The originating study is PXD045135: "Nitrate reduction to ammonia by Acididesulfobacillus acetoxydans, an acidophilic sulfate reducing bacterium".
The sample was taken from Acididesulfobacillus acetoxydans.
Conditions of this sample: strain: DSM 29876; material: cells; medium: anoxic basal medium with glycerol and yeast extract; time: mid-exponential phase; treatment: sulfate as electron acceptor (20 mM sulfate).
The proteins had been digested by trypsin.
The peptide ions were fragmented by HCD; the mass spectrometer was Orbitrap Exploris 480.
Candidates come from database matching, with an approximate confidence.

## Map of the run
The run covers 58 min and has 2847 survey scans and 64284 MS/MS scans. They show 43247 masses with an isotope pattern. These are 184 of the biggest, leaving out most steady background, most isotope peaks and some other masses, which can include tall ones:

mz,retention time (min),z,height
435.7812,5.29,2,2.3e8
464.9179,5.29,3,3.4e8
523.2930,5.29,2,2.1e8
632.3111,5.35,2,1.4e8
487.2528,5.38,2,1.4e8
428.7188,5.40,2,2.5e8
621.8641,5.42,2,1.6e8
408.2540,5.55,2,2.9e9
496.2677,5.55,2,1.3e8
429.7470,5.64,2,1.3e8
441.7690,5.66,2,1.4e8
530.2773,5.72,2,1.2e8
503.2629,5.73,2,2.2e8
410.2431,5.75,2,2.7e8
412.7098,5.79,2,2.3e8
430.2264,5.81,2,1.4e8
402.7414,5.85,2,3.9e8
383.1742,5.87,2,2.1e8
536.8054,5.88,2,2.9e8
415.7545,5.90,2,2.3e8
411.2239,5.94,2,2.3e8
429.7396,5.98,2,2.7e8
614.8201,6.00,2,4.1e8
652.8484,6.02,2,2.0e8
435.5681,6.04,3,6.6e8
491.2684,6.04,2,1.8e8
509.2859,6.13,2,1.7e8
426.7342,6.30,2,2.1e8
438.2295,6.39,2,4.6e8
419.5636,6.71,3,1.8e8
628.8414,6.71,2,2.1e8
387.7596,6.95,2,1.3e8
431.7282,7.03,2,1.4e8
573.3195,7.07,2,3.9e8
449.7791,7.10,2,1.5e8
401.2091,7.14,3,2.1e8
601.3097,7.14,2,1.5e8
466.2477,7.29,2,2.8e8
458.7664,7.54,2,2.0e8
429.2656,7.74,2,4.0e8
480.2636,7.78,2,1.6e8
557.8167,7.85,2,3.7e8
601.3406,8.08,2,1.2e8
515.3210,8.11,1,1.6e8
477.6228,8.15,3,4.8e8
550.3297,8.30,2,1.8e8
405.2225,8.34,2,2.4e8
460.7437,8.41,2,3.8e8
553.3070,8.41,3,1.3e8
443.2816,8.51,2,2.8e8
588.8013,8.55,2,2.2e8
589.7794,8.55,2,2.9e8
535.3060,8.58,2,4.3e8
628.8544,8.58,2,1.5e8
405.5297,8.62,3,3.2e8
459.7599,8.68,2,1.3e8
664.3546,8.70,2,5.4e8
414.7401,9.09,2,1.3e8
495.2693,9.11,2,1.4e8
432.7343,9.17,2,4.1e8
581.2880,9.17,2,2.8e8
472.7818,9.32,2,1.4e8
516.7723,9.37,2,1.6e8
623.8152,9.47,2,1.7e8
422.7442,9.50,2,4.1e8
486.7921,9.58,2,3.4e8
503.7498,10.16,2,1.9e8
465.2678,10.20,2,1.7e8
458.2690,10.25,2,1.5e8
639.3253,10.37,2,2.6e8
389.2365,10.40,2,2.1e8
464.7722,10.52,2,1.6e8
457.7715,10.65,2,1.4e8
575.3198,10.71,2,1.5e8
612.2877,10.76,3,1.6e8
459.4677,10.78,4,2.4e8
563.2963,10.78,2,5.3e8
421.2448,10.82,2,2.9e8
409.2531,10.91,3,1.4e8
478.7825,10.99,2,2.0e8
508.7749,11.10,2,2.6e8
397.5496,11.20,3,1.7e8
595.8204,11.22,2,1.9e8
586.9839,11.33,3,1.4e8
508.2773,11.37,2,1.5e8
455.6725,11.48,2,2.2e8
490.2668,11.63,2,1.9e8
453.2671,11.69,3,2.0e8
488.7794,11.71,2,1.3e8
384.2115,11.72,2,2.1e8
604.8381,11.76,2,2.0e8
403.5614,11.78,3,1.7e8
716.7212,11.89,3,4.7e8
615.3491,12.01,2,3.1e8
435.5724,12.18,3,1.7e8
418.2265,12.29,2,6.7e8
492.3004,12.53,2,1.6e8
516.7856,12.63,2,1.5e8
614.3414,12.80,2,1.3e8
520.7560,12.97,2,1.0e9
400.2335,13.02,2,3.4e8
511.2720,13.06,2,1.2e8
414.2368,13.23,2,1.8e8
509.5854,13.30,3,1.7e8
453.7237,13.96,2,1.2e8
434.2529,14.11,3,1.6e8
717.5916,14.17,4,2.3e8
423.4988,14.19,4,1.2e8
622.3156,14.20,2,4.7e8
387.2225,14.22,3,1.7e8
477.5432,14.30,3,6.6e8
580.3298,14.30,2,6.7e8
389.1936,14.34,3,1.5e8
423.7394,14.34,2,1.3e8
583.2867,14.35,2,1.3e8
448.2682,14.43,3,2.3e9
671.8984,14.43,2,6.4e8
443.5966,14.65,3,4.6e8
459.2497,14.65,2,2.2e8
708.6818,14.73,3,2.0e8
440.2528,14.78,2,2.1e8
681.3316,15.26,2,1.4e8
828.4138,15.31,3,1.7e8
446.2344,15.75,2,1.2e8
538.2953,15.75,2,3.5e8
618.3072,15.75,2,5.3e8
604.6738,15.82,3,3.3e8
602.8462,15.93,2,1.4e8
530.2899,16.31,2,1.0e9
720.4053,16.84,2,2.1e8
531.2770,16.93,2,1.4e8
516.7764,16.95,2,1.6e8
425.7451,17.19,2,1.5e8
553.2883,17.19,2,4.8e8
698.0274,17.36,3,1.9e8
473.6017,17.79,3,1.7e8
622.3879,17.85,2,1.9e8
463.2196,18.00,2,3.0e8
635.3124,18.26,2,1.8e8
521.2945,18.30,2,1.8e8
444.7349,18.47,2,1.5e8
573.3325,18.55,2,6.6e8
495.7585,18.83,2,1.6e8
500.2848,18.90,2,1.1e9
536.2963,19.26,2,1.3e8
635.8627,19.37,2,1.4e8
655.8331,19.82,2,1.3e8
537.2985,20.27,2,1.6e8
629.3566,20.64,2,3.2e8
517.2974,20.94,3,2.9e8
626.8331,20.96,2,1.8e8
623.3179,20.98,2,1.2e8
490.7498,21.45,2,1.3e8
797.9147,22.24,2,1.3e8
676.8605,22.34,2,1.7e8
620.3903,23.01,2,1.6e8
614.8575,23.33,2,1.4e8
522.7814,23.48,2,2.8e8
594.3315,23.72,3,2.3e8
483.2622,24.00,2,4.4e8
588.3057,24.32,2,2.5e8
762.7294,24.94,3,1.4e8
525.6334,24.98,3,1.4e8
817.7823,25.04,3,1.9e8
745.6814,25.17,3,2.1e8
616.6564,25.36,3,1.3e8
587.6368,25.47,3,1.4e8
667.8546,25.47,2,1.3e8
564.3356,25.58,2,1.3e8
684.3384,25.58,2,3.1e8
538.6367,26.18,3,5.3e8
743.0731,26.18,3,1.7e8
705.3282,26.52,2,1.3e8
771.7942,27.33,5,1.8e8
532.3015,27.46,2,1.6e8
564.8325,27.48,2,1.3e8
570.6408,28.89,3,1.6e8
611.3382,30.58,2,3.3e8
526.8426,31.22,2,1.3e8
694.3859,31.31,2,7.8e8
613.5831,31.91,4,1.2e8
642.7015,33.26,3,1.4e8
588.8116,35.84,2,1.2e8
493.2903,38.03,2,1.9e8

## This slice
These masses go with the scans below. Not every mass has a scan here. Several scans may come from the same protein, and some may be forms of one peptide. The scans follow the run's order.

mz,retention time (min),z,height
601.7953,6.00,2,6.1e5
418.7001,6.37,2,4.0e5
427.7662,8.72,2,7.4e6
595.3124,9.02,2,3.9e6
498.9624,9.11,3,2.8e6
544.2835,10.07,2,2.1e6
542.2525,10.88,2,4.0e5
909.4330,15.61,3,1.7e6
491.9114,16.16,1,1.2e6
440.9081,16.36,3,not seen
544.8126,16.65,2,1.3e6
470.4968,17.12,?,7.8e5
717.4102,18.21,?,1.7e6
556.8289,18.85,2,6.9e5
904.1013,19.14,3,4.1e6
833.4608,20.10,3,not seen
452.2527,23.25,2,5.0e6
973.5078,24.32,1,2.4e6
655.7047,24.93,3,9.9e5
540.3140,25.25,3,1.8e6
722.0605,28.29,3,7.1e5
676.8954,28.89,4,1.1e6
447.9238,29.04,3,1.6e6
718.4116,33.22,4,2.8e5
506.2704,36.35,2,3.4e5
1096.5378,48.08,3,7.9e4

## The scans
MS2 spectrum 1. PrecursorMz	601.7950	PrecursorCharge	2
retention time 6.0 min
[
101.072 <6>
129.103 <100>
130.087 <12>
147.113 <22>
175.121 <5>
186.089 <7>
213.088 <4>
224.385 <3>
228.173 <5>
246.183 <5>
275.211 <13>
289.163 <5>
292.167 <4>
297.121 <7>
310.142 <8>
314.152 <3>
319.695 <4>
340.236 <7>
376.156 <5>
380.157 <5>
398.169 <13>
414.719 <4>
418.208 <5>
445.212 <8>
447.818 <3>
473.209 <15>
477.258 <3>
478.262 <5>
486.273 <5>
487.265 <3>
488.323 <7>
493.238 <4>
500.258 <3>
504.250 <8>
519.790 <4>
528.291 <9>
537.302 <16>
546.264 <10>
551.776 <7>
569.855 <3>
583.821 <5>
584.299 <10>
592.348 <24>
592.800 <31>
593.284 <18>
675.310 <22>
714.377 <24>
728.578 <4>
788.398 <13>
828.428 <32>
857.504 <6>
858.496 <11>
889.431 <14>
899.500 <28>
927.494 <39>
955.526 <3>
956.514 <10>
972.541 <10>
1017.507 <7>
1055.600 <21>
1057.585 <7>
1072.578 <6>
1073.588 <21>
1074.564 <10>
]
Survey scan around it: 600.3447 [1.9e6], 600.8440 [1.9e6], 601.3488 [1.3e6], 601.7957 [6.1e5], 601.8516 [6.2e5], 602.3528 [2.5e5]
Annotated peaks: 101.072 a1, 175.121 y1, 186.089 b2, 289.163 y2, 297.121 b3-NH3, 314.152 b3, 398.169 b4-NH3, 418.208 y3, 500.258 y8-H2O^2, 546.264 y4, 592.800 p-H2O^2, 593.284 p-NH3^2, 675.310 y5, 788.398 y6, 889.431 y7, 1017.507 y8
Call: QGQTLEQENR [firm, 99%]

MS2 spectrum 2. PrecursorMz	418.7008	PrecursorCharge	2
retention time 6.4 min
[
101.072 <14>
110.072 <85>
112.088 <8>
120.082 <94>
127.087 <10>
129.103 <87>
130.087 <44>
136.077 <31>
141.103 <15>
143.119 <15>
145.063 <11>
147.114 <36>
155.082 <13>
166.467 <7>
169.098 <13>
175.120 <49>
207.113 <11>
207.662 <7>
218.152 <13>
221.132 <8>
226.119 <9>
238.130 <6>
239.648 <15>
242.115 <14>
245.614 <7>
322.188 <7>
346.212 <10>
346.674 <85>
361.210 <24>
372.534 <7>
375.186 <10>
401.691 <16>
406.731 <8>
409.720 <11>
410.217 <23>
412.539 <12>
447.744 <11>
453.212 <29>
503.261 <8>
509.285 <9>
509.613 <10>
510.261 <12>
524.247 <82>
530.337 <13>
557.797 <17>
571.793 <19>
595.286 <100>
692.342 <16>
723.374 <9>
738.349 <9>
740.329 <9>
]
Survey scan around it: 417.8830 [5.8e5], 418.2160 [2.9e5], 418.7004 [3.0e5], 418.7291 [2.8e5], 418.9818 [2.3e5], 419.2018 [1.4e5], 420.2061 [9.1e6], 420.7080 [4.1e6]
Annotated peaks: 112.088 R-NH3 immonium, 136.077 Y immonium, 145.063 b2, 175.120 y1, 226.119 internal GPA, 242.115 b3, 346.674 y6^2, 375.186 y7^2, 453.212 y3, 524.247 y4, 595.286 y5, 692.342 y6
Call: SGPAAYDR [firm, 99%]

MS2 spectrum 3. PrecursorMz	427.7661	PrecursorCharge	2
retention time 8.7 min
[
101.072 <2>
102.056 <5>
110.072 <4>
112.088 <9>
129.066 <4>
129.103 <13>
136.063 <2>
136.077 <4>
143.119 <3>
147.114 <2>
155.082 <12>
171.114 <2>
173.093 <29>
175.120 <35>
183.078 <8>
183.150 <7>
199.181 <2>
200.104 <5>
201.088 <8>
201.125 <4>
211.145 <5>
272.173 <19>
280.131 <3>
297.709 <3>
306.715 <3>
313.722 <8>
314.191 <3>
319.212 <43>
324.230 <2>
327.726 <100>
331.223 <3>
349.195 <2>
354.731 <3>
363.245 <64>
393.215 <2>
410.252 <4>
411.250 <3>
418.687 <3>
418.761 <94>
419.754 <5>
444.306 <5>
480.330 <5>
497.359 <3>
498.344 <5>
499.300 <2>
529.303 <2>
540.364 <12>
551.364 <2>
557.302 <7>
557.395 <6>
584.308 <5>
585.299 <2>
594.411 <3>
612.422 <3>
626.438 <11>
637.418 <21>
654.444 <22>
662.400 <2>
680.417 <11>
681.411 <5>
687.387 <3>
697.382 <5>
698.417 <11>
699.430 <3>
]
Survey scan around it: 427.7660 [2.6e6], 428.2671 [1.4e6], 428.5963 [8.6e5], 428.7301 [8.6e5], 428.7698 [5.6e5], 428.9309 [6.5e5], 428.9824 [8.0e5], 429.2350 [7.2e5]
Annotated peaks: 102.056 a1, 112.088 R-NH3 immonium, 173.093 a2, 175.120 y1, 183.078 b2-H2O, 183.150 internal PL-CO, 201.088 b2, 211.145 internal PL, 280.131 b3-H2O, 319.212 y5-NH3^2, 324.230 internal PLL, 327.726 y5^2, 331.223 y2, 354.731 y6-NH3^2, 363.245 y6^2, 393.215 b4-H2O, 418.761 p-H2O^2, 444.306 y3, 480.330 internal PLLR, 540.364 y4-NH3, 557.395 y4, 637.418 y5-NH3, 654.444 y5, 662.400 b6-H2O, 680.417 b6
Call: EAPLLRR [firm, 99%]

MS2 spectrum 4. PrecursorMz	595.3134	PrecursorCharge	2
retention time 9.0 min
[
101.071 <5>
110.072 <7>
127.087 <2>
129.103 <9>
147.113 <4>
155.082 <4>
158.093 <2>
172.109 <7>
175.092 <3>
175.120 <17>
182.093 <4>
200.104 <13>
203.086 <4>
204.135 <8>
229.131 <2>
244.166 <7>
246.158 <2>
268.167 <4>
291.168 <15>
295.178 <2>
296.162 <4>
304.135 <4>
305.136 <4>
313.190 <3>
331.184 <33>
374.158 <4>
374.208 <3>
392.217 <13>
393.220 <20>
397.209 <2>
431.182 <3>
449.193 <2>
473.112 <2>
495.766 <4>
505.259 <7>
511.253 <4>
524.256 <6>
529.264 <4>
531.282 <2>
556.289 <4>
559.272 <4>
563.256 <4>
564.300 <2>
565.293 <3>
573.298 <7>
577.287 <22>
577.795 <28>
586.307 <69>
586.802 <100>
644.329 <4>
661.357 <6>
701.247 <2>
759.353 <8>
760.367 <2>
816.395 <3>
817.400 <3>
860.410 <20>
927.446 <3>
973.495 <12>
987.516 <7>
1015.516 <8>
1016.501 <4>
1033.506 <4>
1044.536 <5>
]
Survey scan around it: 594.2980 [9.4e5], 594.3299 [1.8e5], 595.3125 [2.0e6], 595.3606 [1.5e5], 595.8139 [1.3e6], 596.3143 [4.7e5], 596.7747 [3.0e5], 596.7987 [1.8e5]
Annotated peaks: 101.071 a1, 158.093 y1-NH3, 172.109 a2, 175.120 y1, 182.093 b2-H2O, 200.104 b2, 229.131 y2-NH3, 246.158 y2, 295.178 b3-H2O, 296.162 b3-NH3, 313.190 b3, 331.184 y5^2, 397.209 b4-NH3, 495.766 y8^2, 505.259 y4, 511.253 b5-H2O, 529.264 b5, 531.282 y9^2, 586.307 p-H2O^2, 586.802 p-NH3^2, 644.329 y5-NH3, 661.357 y5, 759.353 y6-NH3, 860.410 y7-NH3, 927.446 b8-NH3, 973.495 y8-NH3, 1044.536 y9-NH3
Call: QAITDRMQAR [firm, 99%]

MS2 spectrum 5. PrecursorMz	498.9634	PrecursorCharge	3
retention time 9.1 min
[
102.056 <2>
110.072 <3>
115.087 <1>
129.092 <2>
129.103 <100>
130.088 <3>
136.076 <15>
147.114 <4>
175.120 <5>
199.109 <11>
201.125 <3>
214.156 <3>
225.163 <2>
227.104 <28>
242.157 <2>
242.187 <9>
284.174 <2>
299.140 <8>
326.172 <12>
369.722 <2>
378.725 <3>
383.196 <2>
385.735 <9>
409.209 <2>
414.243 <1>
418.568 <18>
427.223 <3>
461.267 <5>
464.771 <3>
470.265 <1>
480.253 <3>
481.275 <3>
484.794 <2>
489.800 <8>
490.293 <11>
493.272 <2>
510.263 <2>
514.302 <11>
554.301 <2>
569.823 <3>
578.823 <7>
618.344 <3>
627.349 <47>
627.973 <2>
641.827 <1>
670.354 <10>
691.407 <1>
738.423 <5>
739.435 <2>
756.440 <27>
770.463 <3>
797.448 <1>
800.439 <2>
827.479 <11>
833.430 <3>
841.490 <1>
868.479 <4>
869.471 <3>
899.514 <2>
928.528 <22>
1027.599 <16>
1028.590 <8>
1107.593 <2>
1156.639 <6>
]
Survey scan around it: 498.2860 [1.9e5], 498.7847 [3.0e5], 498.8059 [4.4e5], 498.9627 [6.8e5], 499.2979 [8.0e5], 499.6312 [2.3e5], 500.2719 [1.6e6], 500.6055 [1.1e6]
Annotated peaks: 102.056 E immonium, 129.103 y1-H2O, 130.088 y1-NH3, 147.114 y1, 225.163 b2-NH3, 242.187 b2, 326.172 internal PEV, 369.722 y7-H2O^2, 378.725 y7^2, 414.243 y8^2, 418.568 y12^3, 427.223 internal PEVT, 461.267 y13^3, 464.771 y9^2, 514.302 y10^2, 569.823 y11-H2O^2, 578.823 y11^2, 618.344 y12-H2O^2, 627.349 y12^2, 738.423 y7-H2O, 739.435 b7, 756.440 y7, 827.479 y8, 928.528 y9, 1027.599 y10, 1156.639 y11
Call: LKPEVTAPVRAGEK [firm, 99%]

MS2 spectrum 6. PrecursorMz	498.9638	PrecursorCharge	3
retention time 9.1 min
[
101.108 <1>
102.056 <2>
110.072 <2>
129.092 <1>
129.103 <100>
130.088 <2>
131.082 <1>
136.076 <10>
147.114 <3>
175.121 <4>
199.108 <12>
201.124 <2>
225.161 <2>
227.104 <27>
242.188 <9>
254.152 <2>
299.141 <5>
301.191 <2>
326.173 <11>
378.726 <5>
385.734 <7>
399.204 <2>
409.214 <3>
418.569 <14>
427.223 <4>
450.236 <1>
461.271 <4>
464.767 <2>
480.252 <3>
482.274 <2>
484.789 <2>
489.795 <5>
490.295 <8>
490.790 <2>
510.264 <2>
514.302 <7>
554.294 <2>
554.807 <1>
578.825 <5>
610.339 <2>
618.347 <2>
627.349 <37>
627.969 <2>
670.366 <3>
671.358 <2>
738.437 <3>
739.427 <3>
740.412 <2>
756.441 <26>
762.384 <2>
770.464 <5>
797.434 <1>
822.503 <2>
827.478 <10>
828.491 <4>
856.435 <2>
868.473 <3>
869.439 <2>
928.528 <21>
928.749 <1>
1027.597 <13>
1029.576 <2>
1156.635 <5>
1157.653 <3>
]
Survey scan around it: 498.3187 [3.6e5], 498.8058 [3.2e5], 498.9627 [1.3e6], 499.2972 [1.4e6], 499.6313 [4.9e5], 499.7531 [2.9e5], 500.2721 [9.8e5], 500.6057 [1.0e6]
Same precursor as scan 5 and at about the same time. Recurring here: that scan's y9^2, y10, y10^2, y11, y11^2, y12^2, y12^3 and y13^3.
Annotated peaks: 101.108 K immonium, 102.056 E immonium, 129.103 y1-H2O, 130.088 y1-NH3, 147.114 y1, 225.161 b2-NH3, 242.188 b2, 326.173 internal PEV, 378.726 y7^2, 418.569 y12^3, 427.223 internal PEVT, 461.271 y13^3, 464.767 y9^2, 514.302 y10^2, 578.825 y11^2, 610.339 internal PVRAGE, 618.347 y12-H2O^2, 627.349 y12^2, 738.437 y7-H2O, 756.441 y7, 827.478 y8, 928.528 y9, 1027.597 y10, 1156.635 y11
Call: LKPEVTAPVRAGEK [firm, 99%]

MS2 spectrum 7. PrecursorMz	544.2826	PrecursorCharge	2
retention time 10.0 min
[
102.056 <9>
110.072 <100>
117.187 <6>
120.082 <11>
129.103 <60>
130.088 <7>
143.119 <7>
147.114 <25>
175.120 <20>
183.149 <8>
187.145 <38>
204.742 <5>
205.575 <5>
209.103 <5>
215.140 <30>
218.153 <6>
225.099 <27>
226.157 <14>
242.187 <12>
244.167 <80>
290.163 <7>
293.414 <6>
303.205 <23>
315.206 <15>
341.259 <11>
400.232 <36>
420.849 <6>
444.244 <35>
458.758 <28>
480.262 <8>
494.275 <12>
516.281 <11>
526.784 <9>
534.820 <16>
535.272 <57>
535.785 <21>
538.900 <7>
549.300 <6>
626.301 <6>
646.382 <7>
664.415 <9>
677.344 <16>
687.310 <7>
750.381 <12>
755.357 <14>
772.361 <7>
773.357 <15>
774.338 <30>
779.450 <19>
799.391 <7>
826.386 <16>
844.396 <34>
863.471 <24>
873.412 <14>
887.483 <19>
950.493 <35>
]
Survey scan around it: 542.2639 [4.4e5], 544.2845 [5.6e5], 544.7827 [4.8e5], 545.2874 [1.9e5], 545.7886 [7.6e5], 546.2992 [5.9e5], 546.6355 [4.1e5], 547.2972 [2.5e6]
Annotated peaks: 110.072 H immonium, 120.082 F immonium, 129.103 y1-H2O, 130.088 y1-NH3, 147.114 y1, 225.099 b2, 226.157 y2-H2O, 244.167 y2, 315.206 y3, 535.272 p-H2O^2, 549.300 y5, 626.301 b6, 750.381 y7, 755.357 b7-H2O, 773.357 b7, 826.386 b8-H2O, 844.396 b8, 863.471 y8, 950.493 y9
Call: HSLNSSFAPK [firm, 99%]

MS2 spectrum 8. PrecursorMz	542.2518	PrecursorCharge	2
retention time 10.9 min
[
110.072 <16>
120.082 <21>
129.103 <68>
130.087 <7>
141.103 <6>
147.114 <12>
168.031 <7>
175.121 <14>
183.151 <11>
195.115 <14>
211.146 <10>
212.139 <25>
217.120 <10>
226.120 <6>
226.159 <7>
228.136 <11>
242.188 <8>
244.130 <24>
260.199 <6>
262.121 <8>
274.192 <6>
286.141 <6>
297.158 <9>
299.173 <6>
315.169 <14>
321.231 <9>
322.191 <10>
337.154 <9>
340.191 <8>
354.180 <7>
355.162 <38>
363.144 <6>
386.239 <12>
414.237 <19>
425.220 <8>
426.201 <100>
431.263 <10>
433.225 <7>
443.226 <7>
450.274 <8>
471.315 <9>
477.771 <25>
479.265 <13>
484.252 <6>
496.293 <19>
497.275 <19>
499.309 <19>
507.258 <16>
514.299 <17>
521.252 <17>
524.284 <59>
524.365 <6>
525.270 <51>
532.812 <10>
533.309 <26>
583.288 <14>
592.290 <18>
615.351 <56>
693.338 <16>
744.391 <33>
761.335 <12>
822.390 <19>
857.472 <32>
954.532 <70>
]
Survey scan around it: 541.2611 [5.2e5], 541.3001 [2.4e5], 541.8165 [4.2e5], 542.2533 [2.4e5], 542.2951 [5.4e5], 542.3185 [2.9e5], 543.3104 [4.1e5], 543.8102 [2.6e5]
Annotated peaks: 120.082 F immonium, 175.121 y1, 262.121 b2, 521.252 y5, 592.290 y6, 693.338 y7, 822.390 y8
Call: FNETAGSMAR [good, 90%]

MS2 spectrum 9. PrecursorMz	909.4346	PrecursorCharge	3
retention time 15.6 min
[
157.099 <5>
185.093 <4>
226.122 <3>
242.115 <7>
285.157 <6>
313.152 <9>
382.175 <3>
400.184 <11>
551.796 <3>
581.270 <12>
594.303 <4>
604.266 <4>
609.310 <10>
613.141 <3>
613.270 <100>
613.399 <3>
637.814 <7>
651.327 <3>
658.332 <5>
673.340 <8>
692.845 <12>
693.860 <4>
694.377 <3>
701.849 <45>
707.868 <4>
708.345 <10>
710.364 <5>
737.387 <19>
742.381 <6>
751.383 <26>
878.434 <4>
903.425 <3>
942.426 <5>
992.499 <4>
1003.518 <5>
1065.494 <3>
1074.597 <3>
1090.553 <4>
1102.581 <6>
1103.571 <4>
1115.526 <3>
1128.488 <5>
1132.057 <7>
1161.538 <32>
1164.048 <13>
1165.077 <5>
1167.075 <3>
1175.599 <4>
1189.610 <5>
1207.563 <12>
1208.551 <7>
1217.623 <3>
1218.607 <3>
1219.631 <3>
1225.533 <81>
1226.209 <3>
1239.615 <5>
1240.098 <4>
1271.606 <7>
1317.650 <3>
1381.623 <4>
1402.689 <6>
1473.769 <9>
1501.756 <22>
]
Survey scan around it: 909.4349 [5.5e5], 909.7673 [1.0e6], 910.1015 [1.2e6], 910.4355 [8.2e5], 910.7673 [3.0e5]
Annotated peaks: 157.099 a2, 185.093 b2, 226.122 internal PGA, 242.115 b3, 285.157 a4, 313.152 b4, 382.175 b5-H2O, 400.184 b5, 581.270 y13-CH4SO^2, 594.303 y6, 604.266 y13-H2O^2, 609.310 b15^2, 613.270 y13^2, 637.814 b16^2, 651.327 y7, 673.340 b17^2, 692.845 b18-H2O^2, 701.849 b18^2, 708.345 y8, 710.364 b8, 742.381 b19-H2O^2, 751.383 b19^2, 903.425 p-H2O^3, 942.426 y10, 992.499 b12, 1115.526 y26^2, 1128.488 y12, 1132.057 y27-CH4SO^2, 1161.538 y13-CH4SO, 1164.048 y27^2, 1189.610 a15, 1207.563 y28^2, 1217.623 b15, 1225.533 y13, 1271.606 y30^2, 1381.623 y15, 1402.689 b18, 1473.769 a19, 1501.756 b19
Call: SPGASPGRPAGGPGAGAGVPGESM[Oxidation]GGGFGASR [firm, 99%]

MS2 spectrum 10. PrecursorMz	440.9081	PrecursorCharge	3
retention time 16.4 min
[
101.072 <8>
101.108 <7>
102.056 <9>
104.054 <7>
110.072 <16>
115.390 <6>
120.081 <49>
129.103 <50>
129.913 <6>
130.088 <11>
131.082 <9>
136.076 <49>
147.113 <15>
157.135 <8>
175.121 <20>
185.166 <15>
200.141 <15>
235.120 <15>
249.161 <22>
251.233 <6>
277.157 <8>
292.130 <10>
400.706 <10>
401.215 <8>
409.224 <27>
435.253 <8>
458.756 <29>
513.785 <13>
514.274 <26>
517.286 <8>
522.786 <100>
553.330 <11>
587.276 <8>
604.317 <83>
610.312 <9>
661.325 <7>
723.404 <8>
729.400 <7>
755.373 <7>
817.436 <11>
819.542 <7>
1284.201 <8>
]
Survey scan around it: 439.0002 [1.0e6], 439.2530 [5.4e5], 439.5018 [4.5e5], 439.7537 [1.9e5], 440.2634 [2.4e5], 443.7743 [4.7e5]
Annotated peaks: 101.072 Q immonium, 102.056 E immonium, 136.076 Y immonium, 175.121 y1, 249.161 a2, 277.157 b2, 292.130 internal YQ, 400.706 y6-NH3^2, 401.215 y3, 409.224 y6^2, 458.756 y7^2, 513.785 y8-H2O^2, 514.274 y8-NH3^2, 522.786 y8^2, 604.317 y9^2, 817.436 y6
Call: LYQVPYRPER [firm, 99%]

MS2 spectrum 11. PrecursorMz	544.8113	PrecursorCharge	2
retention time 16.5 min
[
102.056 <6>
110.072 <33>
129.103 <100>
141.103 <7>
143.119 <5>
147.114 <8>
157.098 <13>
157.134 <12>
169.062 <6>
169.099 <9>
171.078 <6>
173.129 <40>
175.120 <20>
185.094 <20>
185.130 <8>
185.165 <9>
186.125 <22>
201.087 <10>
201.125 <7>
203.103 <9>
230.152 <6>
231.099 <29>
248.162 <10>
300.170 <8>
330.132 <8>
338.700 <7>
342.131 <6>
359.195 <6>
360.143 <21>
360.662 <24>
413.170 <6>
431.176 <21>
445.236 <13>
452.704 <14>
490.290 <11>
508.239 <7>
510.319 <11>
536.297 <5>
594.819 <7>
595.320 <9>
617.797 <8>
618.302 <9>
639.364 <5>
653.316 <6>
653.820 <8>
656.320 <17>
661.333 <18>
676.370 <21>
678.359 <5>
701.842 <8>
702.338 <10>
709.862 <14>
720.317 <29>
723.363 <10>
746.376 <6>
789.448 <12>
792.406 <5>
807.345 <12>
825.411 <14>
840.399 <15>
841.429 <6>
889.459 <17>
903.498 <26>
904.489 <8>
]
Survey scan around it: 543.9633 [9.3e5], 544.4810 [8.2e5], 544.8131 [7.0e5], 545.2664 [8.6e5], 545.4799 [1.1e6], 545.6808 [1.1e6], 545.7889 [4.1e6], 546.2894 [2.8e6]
Annotated peaks: 102.056 E immonium, 129.103 y1-H2O, 147.114 y1, 169.099 b2-NH3, 186.125 b2, 230.152 y2-H2O, 248.162 y2, 300.170 b3, 359.195 y3-H2O, 490.290 y4, 536.297 p-NH3^2, 676.370 y5, 789.448 y6, 903.498 y7
Call: GKNIWLETK [firm, 99%]

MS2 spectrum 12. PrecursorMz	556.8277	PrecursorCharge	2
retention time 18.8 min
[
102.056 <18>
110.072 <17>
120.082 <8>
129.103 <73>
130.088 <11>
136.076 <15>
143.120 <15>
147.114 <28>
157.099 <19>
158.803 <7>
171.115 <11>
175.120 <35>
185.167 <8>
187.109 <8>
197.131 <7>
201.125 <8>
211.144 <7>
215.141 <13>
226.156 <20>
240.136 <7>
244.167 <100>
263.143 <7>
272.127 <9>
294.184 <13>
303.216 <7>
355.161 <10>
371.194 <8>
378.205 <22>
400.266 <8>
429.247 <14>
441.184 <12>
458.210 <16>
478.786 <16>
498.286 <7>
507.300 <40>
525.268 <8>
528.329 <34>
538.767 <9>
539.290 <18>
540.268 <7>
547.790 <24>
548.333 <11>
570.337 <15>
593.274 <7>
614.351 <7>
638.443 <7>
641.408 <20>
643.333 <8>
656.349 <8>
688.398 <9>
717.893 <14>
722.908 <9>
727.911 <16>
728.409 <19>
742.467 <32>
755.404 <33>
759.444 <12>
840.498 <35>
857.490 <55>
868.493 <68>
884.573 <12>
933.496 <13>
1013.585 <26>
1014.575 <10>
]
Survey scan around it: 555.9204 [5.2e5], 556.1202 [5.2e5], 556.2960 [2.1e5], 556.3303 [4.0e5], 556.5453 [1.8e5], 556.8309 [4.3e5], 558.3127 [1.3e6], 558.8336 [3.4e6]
Annotated peaks: 129.103 a2, 130.088 y1-NH3, 147.114 y1, 157.099 b2, 197.131 internal TL-H2O, 215.141 internal TL, 226.156 y2-H2O, 244.167 y2, 272.127 internal GVD, 371.194 b4, 400.266 y3, 429.247 y7^2, 478.786 y8^2, 498.286 y9-H2O^2, 507.300 y9^2, 528.329 y4, 641.408 y5, 742.467 y6, 857.490 y7, 1013.585 y9
Call: VGVDTLQRPK [firm, 99%]

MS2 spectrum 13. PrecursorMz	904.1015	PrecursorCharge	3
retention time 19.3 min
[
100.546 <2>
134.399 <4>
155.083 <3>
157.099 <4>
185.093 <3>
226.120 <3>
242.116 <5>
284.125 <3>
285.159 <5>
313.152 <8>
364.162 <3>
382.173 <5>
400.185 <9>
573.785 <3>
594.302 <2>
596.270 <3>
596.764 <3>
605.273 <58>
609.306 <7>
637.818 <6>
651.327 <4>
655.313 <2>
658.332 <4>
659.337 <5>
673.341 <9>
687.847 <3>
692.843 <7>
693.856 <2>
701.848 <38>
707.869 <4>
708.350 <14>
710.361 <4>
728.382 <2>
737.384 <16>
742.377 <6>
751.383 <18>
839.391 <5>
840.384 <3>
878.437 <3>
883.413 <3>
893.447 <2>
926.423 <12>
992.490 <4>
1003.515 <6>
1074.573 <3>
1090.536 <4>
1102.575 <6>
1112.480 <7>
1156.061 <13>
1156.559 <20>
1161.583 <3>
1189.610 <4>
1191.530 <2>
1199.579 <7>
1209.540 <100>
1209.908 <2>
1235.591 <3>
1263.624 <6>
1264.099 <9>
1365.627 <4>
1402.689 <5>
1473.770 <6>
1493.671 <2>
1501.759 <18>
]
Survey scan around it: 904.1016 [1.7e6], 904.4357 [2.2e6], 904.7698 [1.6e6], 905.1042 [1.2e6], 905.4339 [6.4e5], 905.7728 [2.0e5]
Relative to scan 9, the neutral mass is about 16.00 Da lighter. Recurring here: that scan's b17^2, b18, b18^2, b19, b19^2, y6, y7 and y8. Moved by the same mass, divided by the ion's charge: scan 9's y10 to 926.423, y12 to 1112.480, y13 to 1209.540, y13^2 to 605.273, y15 to 1365.627.
Annotated peaks: 155.083 internal PG, 157.099 a2, 185.093 b2, 226.120 internal PGA, 242.116 b3, 284.125 internal PGE, 285.159 a4, 313.152 b4, 382.173 b5-H2O, 400.185 b5, 573.785 b14^2, 594.302 y6, 596.270 y13-H2O^2, 596.764 y13-NH3^2, 605.273 y13^2, 609.306 b15^2, 637.818 b16^2, 651.327 y7, 673.341 b17^2, 692.843 b18-H2O^2, 701.848 b18^2, 708.350 y8, 710.361 b8, 742.377 b19-H2O^2, 751.383 b19^2, 839.391 y9, 878.437 b10, 926.423 y10, 992.490 b12, 1112.480 y12, 1156.061 y27^2, 1156.559 y27^2 isotope, 1191.530 y13-H2O, 1199.579 y28^2, 1209.540 y13, 1263.624 y30^2, 1365.627 y15, 1402.689 b18, 1473.770 a19, 1493.671 y17, 1501.759 b19
Call: SPGASPGRPAGGPGAGAGVPGESMGGGFGASR [firm, 99%]

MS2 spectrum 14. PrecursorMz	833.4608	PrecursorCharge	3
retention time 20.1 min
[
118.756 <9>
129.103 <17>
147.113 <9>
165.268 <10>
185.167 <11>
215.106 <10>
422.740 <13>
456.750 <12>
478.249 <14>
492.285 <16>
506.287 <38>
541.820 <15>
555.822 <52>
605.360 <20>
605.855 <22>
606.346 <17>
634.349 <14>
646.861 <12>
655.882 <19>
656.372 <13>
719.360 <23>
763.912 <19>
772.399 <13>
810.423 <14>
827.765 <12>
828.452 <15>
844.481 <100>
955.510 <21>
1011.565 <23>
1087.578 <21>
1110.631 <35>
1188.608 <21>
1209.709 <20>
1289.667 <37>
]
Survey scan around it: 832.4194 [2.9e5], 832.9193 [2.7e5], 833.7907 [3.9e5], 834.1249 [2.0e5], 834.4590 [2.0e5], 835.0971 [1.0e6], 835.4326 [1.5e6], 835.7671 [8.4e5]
Annotated peaks: 129.103 y1-H2O, 147.113 y1, 185.167 a2, 422.740 y8^2, 456.750 b8^2, 478.249 y4, 506.287 b9^2, 555.822 b10^2, 605.360 b11^2, 634.349 y6, 646.861 b12-H2O^2, 655.882 b12^2, 763.912 b14^2, 827.765 p-NH3^3, 844.481 y8, 955.510 y9-NH3, 1011.565 b9, 1087.578 y10, 1110.631 b10, 1188.608 y11, 1209.709 b11, 1289.667 y12
Call: VLKGNRDEVVVTTDQPLGVTTEK [firm, 99%]

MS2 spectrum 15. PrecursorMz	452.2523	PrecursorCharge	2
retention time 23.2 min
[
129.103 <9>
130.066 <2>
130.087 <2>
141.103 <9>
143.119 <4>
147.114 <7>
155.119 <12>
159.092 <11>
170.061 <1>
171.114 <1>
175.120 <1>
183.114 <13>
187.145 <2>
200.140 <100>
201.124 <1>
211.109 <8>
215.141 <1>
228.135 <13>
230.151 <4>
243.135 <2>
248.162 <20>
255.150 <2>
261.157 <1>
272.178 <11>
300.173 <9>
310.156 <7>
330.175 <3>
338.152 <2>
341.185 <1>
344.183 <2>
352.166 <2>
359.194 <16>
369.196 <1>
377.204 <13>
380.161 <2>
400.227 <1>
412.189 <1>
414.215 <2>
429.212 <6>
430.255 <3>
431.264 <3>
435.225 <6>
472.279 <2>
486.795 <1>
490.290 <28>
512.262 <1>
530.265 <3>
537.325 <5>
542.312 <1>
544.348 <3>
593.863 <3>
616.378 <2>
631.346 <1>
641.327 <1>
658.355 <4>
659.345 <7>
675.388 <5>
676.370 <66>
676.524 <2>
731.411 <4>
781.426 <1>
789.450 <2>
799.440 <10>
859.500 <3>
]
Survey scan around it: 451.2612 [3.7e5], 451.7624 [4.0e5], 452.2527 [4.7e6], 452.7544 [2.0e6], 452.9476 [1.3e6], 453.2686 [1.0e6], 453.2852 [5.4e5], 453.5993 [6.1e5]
Relative to scan 11, the neutral mass is about 185.12 Da lighter. Shared peaks include that scan's y1, y2, y4, y5 and y6.
Annotated peaks: 129.103 y1-H2O, 130.087 y1-NH3, 147.114 y1, 159.092 W immonium, 200.140 a2, 211.109 b2-NH3, 215.141 internal LE-CO, 228.135 b2, 230.151 y2-H2O, 243.135 internal LE, 248.162 y2, 272.178 internal IW-CO, 300.173 internal IW, 330.175 y5-NH3^2, 344.183 internal LET, 359.194 y3-H2O, 377.204 y3, 414.215 b3, 429.212 internal WLE, 472.279 y4-H2O, 490.290 y4, 530.265 internal WLET, 658.355 y5-H2O, 659.345 y5-NH3, 676.370 y5, 789.450 y6
Call: NIWLETK [firm, 99%]

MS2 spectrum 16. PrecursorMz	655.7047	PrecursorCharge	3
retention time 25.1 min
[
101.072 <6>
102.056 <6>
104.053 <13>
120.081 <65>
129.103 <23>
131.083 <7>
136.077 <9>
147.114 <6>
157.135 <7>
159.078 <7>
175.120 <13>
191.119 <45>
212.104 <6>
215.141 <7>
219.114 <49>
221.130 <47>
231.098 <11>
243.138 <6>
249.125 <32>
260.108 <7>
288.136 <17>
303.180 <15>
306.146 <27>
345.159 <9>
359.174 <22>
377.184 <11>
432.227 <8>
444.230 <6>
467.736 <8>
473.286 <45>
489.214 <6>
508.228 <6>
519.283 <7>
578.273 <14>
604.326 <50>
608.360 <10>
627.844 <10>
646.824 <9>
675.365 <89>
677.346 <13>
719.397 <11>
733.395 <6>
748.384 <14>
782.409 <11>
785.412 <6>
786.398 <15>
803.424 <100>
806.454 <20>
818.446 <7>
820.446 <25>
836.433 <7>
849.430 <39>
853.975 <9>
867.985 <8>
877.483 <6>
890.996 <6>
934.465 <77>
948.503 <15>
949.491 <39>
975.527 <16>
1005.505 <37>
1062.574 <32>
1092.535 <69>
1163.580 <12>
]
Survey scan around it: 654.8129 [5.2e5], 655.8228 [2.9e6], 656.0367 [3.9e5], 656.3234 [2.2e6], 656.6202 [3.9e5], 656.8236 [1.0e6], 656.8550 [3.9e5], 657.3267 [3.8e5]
Annotated peaks: 101.072 Q immonium, 102.056 E immonium, 120.081 F immonium, 129.103 y1-H2O, 131.083 y2^2, 147.114 y1, 608.360 y5, 719.397 b13-NH3^2, 733.395 b6, 806.454 y7, 877.483 y8, 975.527 b8
Call: KIFSQELEIAPTPLHNK [good, 90%]
Probably co-isolated: FASAMQAMGIQR/2 at m/z 655.82, with 175.120 y1, 219.114 b2, 303.180 y2, 306.146 b3, 377.184 b4, 473.286 y4, 508.228 b5, 604.326 y5, 675.365 y6, 803.424 y7, 934.465 y8, 1005.505 y9, 1092.535 y10, 1163.580 y11

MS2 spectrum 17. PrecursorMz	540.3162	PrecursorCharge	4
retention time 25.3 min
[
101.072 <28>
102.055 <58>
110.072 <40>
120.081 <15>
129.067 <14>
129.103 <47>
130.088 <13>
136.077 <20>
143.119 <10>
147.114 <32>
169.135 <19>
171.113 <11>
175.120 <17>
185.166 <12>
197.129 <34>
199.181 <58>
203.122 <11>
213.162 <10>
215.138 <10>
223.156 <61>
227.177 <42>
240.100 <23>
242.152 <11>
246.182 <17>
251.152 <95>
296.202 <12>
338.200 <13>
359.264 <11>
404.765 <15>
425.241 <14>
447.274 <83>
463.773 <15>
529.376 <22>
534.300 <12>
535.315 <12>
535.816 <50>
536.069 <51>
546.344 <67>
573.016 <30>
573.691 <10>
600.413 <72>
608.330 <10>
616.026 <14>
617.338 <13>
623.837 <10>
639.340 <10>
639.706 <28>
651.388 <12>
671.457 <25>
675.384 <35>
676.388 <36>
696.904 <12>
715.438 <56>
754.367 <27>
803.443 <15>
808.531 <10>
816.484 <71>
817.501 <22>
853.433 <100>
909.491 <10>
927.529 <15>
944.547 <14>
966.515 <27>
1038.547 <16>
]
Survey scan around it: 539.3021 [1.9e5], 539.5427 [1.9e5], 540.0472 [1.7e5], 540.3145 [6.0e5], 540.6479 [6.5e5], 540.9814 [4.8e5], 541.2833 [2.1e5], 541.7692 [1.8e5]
Annotated peaks: 101.072 a1, 102.055 E immonium, 110.072 H immonium, 175.120 y1, 242.152 b2, 404.765 y7^2, 535.315 y14^3, 535.816 p-H2O^4, 536.069 p-NH3^4, 573.016 y15^3, 600.413 y5, 616.026 y16^3, 617.338 b11-H2O^2, 639.706 y17^3, 671.457 y6, 808.531 y7
Call: QLAELRPDNLTVHALALKR [good, 90%]
Probably co-isolated: HIPVVEQTDAGLLVK/3 at m/z 540.31, with 147.114 y1, 246.182 y2, 251.152 b2, 359.264 y3, 447.274 b4, 529.376 y5, 546.344 b5, 675.384 b6, 715.438 y7, 803.443 b7, 816.484 y8, 944.547 y9

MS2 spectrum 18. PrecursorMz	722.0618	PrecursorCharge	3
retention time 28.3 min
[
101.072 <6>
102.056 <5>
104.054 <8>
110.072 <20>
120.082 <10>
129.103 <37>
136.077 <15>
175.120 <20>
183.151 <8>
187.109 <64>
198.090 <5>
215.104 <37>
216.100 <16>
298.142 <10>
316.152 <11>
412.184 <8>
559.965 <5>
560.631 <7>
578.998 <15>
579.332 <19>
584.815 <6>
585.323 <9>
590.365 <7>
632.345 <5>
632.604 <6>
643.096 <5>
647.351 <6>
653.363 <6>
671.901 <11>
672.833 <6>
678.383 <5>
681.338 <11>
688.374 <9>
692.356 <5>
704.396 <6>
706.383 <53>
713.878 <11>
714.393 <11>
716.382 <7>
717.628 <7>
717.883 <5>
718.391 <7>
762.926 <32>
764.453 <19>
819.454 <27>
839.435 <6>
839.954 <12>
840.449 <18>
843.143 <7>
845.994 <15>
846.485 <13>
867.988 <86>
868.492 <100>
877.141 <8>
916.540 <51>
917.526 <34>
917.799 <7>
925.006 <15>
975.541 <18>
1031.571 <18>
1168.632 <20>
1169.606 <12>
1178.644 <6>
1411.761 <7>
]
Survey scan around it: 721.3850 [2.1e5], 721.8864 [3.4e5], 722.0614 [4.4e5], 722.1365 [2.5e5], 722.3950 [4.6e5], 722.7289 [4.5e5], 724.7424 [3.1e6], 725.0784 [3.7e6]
Annotated peaks: 101.072 Q immonium, 110.072 H immonium, 120.082 F immonium, 175.120 y1, 187.109 a2, 198.090 internal TN-H2O, 215.104 b2, 216.100 internal TN, 298.142 b3-H2O, 316.152 b3, 412.184 b4-H2O, 584.815 y10^2, 706.383 y13^2, 716.382 p-NH3^3, 762.926 y14^2, 819.454 y15^2, 867.988 y16^2, 868.492 y16^2 isotope, 916.540 y8, 925.006 y17^2, 975.541 y18^2, 1031.571 y9, 1168.632 y10, 1411.761 y13
Call: DVTNPLLGSVHDPIFQGAKR [firm, 99%]

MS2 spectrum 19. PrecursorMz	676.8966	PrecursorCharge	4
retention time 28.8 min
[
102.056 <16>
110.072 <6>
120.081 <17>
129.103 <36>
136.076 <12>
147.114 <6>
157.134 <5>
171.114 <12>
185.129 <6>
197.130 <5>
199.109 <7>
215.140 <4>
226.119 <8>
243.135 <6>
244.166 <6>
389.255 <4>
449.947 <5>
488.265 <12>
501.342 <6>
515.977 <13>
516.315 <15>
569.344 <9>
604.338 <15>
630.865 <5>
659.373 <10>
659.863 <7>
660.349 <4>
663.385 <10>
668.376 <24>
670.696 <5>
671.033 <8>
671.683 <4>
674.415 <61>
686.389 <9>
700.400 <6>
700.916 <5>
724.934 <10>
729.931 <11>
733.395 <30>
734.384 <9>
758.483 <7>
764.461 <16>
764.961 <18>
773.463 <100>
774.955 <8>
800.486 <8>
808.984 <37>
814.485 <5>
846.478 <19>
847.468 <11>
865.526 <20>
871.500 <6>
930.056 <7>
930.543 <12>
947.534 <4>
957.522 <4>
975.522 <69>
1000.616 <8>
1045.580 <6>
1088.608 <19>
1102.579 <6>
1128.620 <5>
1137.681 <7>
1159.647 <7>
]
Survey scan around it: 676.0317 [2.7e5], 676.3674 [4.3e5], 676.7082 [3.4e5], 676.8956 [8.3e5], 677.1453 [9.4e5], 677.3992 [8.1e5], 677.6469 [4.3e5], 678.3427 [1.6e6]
Relative to scan 16, the neutral mass is about 739.47 Da heavier. The peaks in common include that scan's b6, b8 and y1.
Annotated peaks: 102.056 E immonium, 110.072 H immonium, 120.081 F immonium, 129.103 y1-H2O, 147.114 y1, 157.134 internal IA-CO, 171.114 internal PT-CO, 185.129 internal IA, 199.109 internal PT, 215.140 internal EL-CO, 243.135 internal EL, 389.255 b3, 449.947 y12^3, 488.265 b8^2, 501.342 y4, 515.977 y14^3, 516.315 y14^3 isotope, 569.344 y10^2, 660.349 internal PTPLHN, 674.415 y12^2, 724.934 y13^2, 733.395 b6, 758.483 y7, 764.461 y14-H2O^2, 764.961 y14-H2O^2 isotope, 773.463 y14^2, 808.984 y15^2, 846.478 b7, 865.526 y16^2, 930.056 y17^2, 975.522 b8, 1000.616 y9, 1088.608 b9, 1137.681 y10, 1159.647 b10
Call: KIFSQELEIAPTPLHNKGTVLQLK [firm, 99%]

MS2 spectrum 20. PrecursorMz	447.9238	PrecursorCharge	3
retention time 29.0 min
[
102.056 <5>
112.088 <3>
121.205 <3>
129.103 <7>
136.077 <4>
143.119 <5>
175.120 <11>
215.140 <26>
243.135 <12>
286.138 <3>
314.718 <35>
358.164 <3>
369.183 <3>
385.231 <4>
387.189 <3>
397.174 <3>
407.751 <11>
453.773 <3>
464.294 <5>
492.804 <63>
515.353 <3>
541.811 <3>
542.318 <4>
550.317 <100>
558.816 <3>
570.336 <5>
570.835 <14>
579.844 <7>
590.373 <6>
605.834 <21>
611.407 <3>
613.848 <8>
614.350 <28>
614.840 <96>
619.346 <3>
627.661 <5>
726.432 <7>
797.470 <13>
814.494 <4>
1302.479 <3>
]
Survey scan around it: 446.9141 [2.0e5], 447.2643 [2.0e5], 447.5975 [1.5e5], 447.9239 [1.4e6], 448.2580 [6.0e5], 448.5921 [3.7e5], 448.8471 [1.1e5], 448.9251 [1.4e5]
Annotated peaks: 102.056 E immonium, 112.088 R-NH3 immonium, 175.120 y1, 215.140 a2, 243.135 b2, 314.718 y5^2, 358.164 b3, 385.231 y3-NH3, 397.174 b4-H2O, 407.751 y7^2, 464.294 y8^2, 492.804 y9^2, 550.317 y10^2, 605.834 y11-H2O^2, 611.407 y5-NH3, 614.840 y11^2, 726.432 y6-NH3, 797.470 y7-NH3, 814.494 y7
Call: IEDGIADLLARR [firm, 99%]

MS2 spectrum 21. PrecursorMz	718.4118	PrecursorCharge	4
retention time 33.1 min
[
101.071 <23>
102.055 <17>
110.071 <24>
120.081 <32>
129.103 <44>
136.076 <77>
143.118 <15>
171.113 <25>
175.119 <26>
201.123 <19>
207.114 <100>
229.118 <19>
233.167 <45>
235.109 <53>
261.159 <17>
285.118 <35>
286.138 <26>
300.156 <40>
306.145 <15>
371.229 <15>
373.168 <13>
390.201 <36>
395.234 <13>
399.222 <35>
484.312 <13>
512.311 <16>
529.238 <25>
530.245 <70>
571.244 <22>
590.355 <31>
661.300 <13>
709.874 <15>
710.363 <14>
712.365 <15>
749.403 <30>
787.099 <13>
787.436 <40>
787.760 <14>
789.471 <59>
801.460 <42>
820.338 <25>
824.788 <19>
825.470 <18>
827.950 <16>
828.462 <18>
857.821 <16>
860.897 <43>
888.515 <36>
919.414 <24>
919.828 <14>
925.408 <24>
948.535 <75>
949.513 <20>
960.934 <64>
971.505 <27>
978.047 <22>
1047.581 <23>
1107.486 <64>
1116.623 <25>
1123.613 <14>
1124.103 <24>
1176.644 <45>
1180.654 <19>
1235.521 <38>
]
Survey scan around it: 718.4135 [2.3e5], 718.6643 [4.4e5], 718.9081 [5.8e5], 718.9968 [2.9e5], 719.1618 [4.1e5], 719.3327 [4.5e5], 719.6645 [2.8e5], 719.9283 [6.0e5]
Annotated peaks: 101.071 Q immonium, 102.055 E immonium, 136.076 Y immonium, 143.118 a2, 171.113 b2, 175.119 y1, 286.138 internal GEV, 300.156 b3, 371.229 a4, 395.234 y7^2, 399.222 b4, 484.312 a5, 512.311 b5, 590.355 y5, 749.403 y20^3, 787.099 y21^3, 789.471 y7, 824.788 y22^3, 828.462 b15^2, 857.821 y23^3, 888.515 y8, 919.828 y25^3, 978.047 y18^2, 1116.623 y10, 1123.613 y20^2
Call: LGEVLLYQGDKPLQTVDLVAQTSVKR [firm, 99%]

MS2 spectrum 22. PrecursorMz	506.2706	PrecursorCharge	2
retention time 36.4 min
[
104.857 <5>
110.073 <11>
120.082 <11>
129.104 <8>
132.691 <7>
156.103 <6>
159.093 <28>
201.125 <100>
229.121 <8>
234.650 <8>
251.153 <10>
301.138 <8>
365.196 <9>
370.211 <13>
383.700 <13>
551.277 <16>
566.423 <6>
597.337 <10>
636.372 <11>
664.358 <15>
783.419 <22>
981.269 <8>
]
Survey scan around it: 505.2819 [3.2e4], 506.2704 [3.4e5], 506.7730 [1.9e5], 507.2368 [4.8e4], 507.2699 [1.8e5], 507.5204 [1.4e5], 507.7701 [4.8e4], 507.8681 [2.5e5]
Annotated peaks: 110.073 H immonium, 159.093 W immonium, 201.125 a2, 229.121 b2, 251.153 internal LH, 365.196 internal NLH, 370.211 y3, 383.700 y6-NH3^2, 597.337 y5, 783.419 y6
Call: DIWNLHLT [good, 90%]

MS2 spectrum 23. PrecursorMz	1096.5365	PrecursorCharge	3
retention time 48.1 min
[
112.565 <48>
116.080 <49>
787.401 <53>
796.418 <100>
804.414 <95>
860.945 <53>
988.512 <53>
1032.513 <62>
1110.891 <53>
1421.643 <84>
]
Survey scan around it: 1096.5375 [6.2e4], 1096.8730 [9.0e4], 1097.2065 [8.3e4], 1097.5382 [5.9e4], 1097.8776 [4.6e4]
Annotated peaks: 787.401 b16-NH3^2, 804.414 y7, 988.512 b11, 1032.513 y9, 1421.643 y12
Call: TGSSTGINKAAFLDNIEFMEEDIEEQTGLK [tentative, 60%]

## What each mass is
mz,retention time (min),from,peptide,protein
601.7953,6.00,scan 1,QGQTLEQENR,smc
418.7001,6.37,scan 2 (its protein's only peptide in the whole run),SGPAAYDR,Succinate dehydrogenase cytochrome b558 subunit (A0A8S0W8J4) (rests on one peptide)
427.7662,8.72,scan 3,EAPLLRR,pyrF
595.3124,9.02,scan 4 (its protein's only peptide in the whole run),QAITDRMQAR,DUF2680 domain-containing protein (A0A8S0WG29) (rests on one peptide)
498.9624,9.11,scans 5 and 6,LKPEVTAPVRAGEK,serine-type D-Ala-D-Ala carboxypeptidase (A0A8S0XY66)
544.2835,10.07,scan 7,HSLNSSFAPK,DUF4349 domain-containing protein (A0A8S0VXD3)
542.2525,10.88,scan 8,FNETAGSMAR,endopeptidase La (A0A8S0WL26)
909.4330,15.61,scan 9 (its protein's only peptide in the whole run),SPGASPGRPAGGPGAGAGVPGESM[Oxidation]GGGFGASR,LysM domain protein (A0A8S0X5F8) (rests on one peptide)
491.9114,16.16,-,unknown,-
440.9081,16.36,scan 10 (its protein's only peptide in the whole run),LYQVPYRPER,Uncharacterized protein (A0A8S0W588) (rests on one peptide)
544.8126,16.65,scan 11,GKNIWLETK,serine-type D-Ala-D-Ala carboxypeptidase (A0A8S0XY66)
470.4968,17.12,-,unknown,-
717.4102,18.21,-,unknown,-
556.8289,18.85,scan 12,VGVDTLQRPK,"4Fe-4S ferredoxin-type, iron-sulphur binding domain protein (A0A8S0XC87)"
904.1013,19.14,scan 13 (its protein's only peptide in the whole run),SPGASPGRPAGGPGAGAGVPGESMGGGFGASR,LysM domain protein (A0A8S0X5F8) (rests on one peptide)
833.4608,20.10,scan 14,VLKGNRDEVVVTTDQPLGVTTEK,serine-type D-Ala-D-Ala carboxypeptidase (A0A8S0XY66)
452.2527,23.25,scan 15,NIWLETK,serine-type D-Ala-D-Ala carboxypeptidase (A0A8S0XY66)
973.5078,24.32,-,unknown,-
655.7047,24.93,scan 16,KIFSQELEIAPTPLHNK,"4Fe-4S ferredoxin-type, iron-sulphur binding domain protein (A0A8S0XC87)"
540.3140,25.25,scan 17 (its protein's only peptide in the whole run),QLAELRPDNLTVHALALKR,Coproporphyrinogen dehydrogenase HemZ (A0A8S0X5J4) (rests on one peptide)
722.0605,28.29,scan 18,DVTNPLLGSVHDPIFQGAKR,endopeptidase La (A0A8S0WL26)
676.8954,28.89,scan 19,KIFSQELEIAPTPLHNKGTVLQLK,"4Fe-4S ferredoxin-type, iron-sulphur binding domain protein (A0A8S0XC87)"
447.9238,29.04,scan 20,IEDGIADLLARR,endopeptidase La (A0A8S0WL26)
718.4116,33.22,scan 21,LGEVLLYQGDKPLQTVDLVAQTSVKR,serine-type D-Ala-D-Ala carboxypeptidase (A0A8S0XY66)
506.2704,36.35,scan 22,DIWNLHLT,Glycerol-3-phosphate responsive antiterminator (A0A8S0XVW6)
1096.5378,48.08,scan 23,TGSSTGINKAAFLDNIEFMEEDIEEQTGLK (uncertain),"4Fe-4S ferredoxin-type, iron-sulphur binding domain protein (A0A8S0XC87), if the peptide is right"

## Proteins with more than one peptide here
- Scans 5, 6, 11, 14, 15 and 21: 5 peptides of serine-type D-Ala-D-Ala carboxypeptidase (DEACI_2545, A0A8S0XY66). These scans cover residues 292-314 and 317-365 of its 382 residues.
- Scans 8, 18 and 20: 3 peptides of endopeptidase La (DEACI_0412, A0A8S0WL26). These scans cover residues 92-103, 246-265 and 495-504 of its 629 residues.
- Scans 12, 16 and 19: 3 peptides of 4Fe-4S ferredoxin-type, iron-sulphur binding domain protein (DEACI_2849, A0A8S0XC87). These scans cover residues 60-69 and 203-226 of its 535 residues. Scan 23 may belong here too.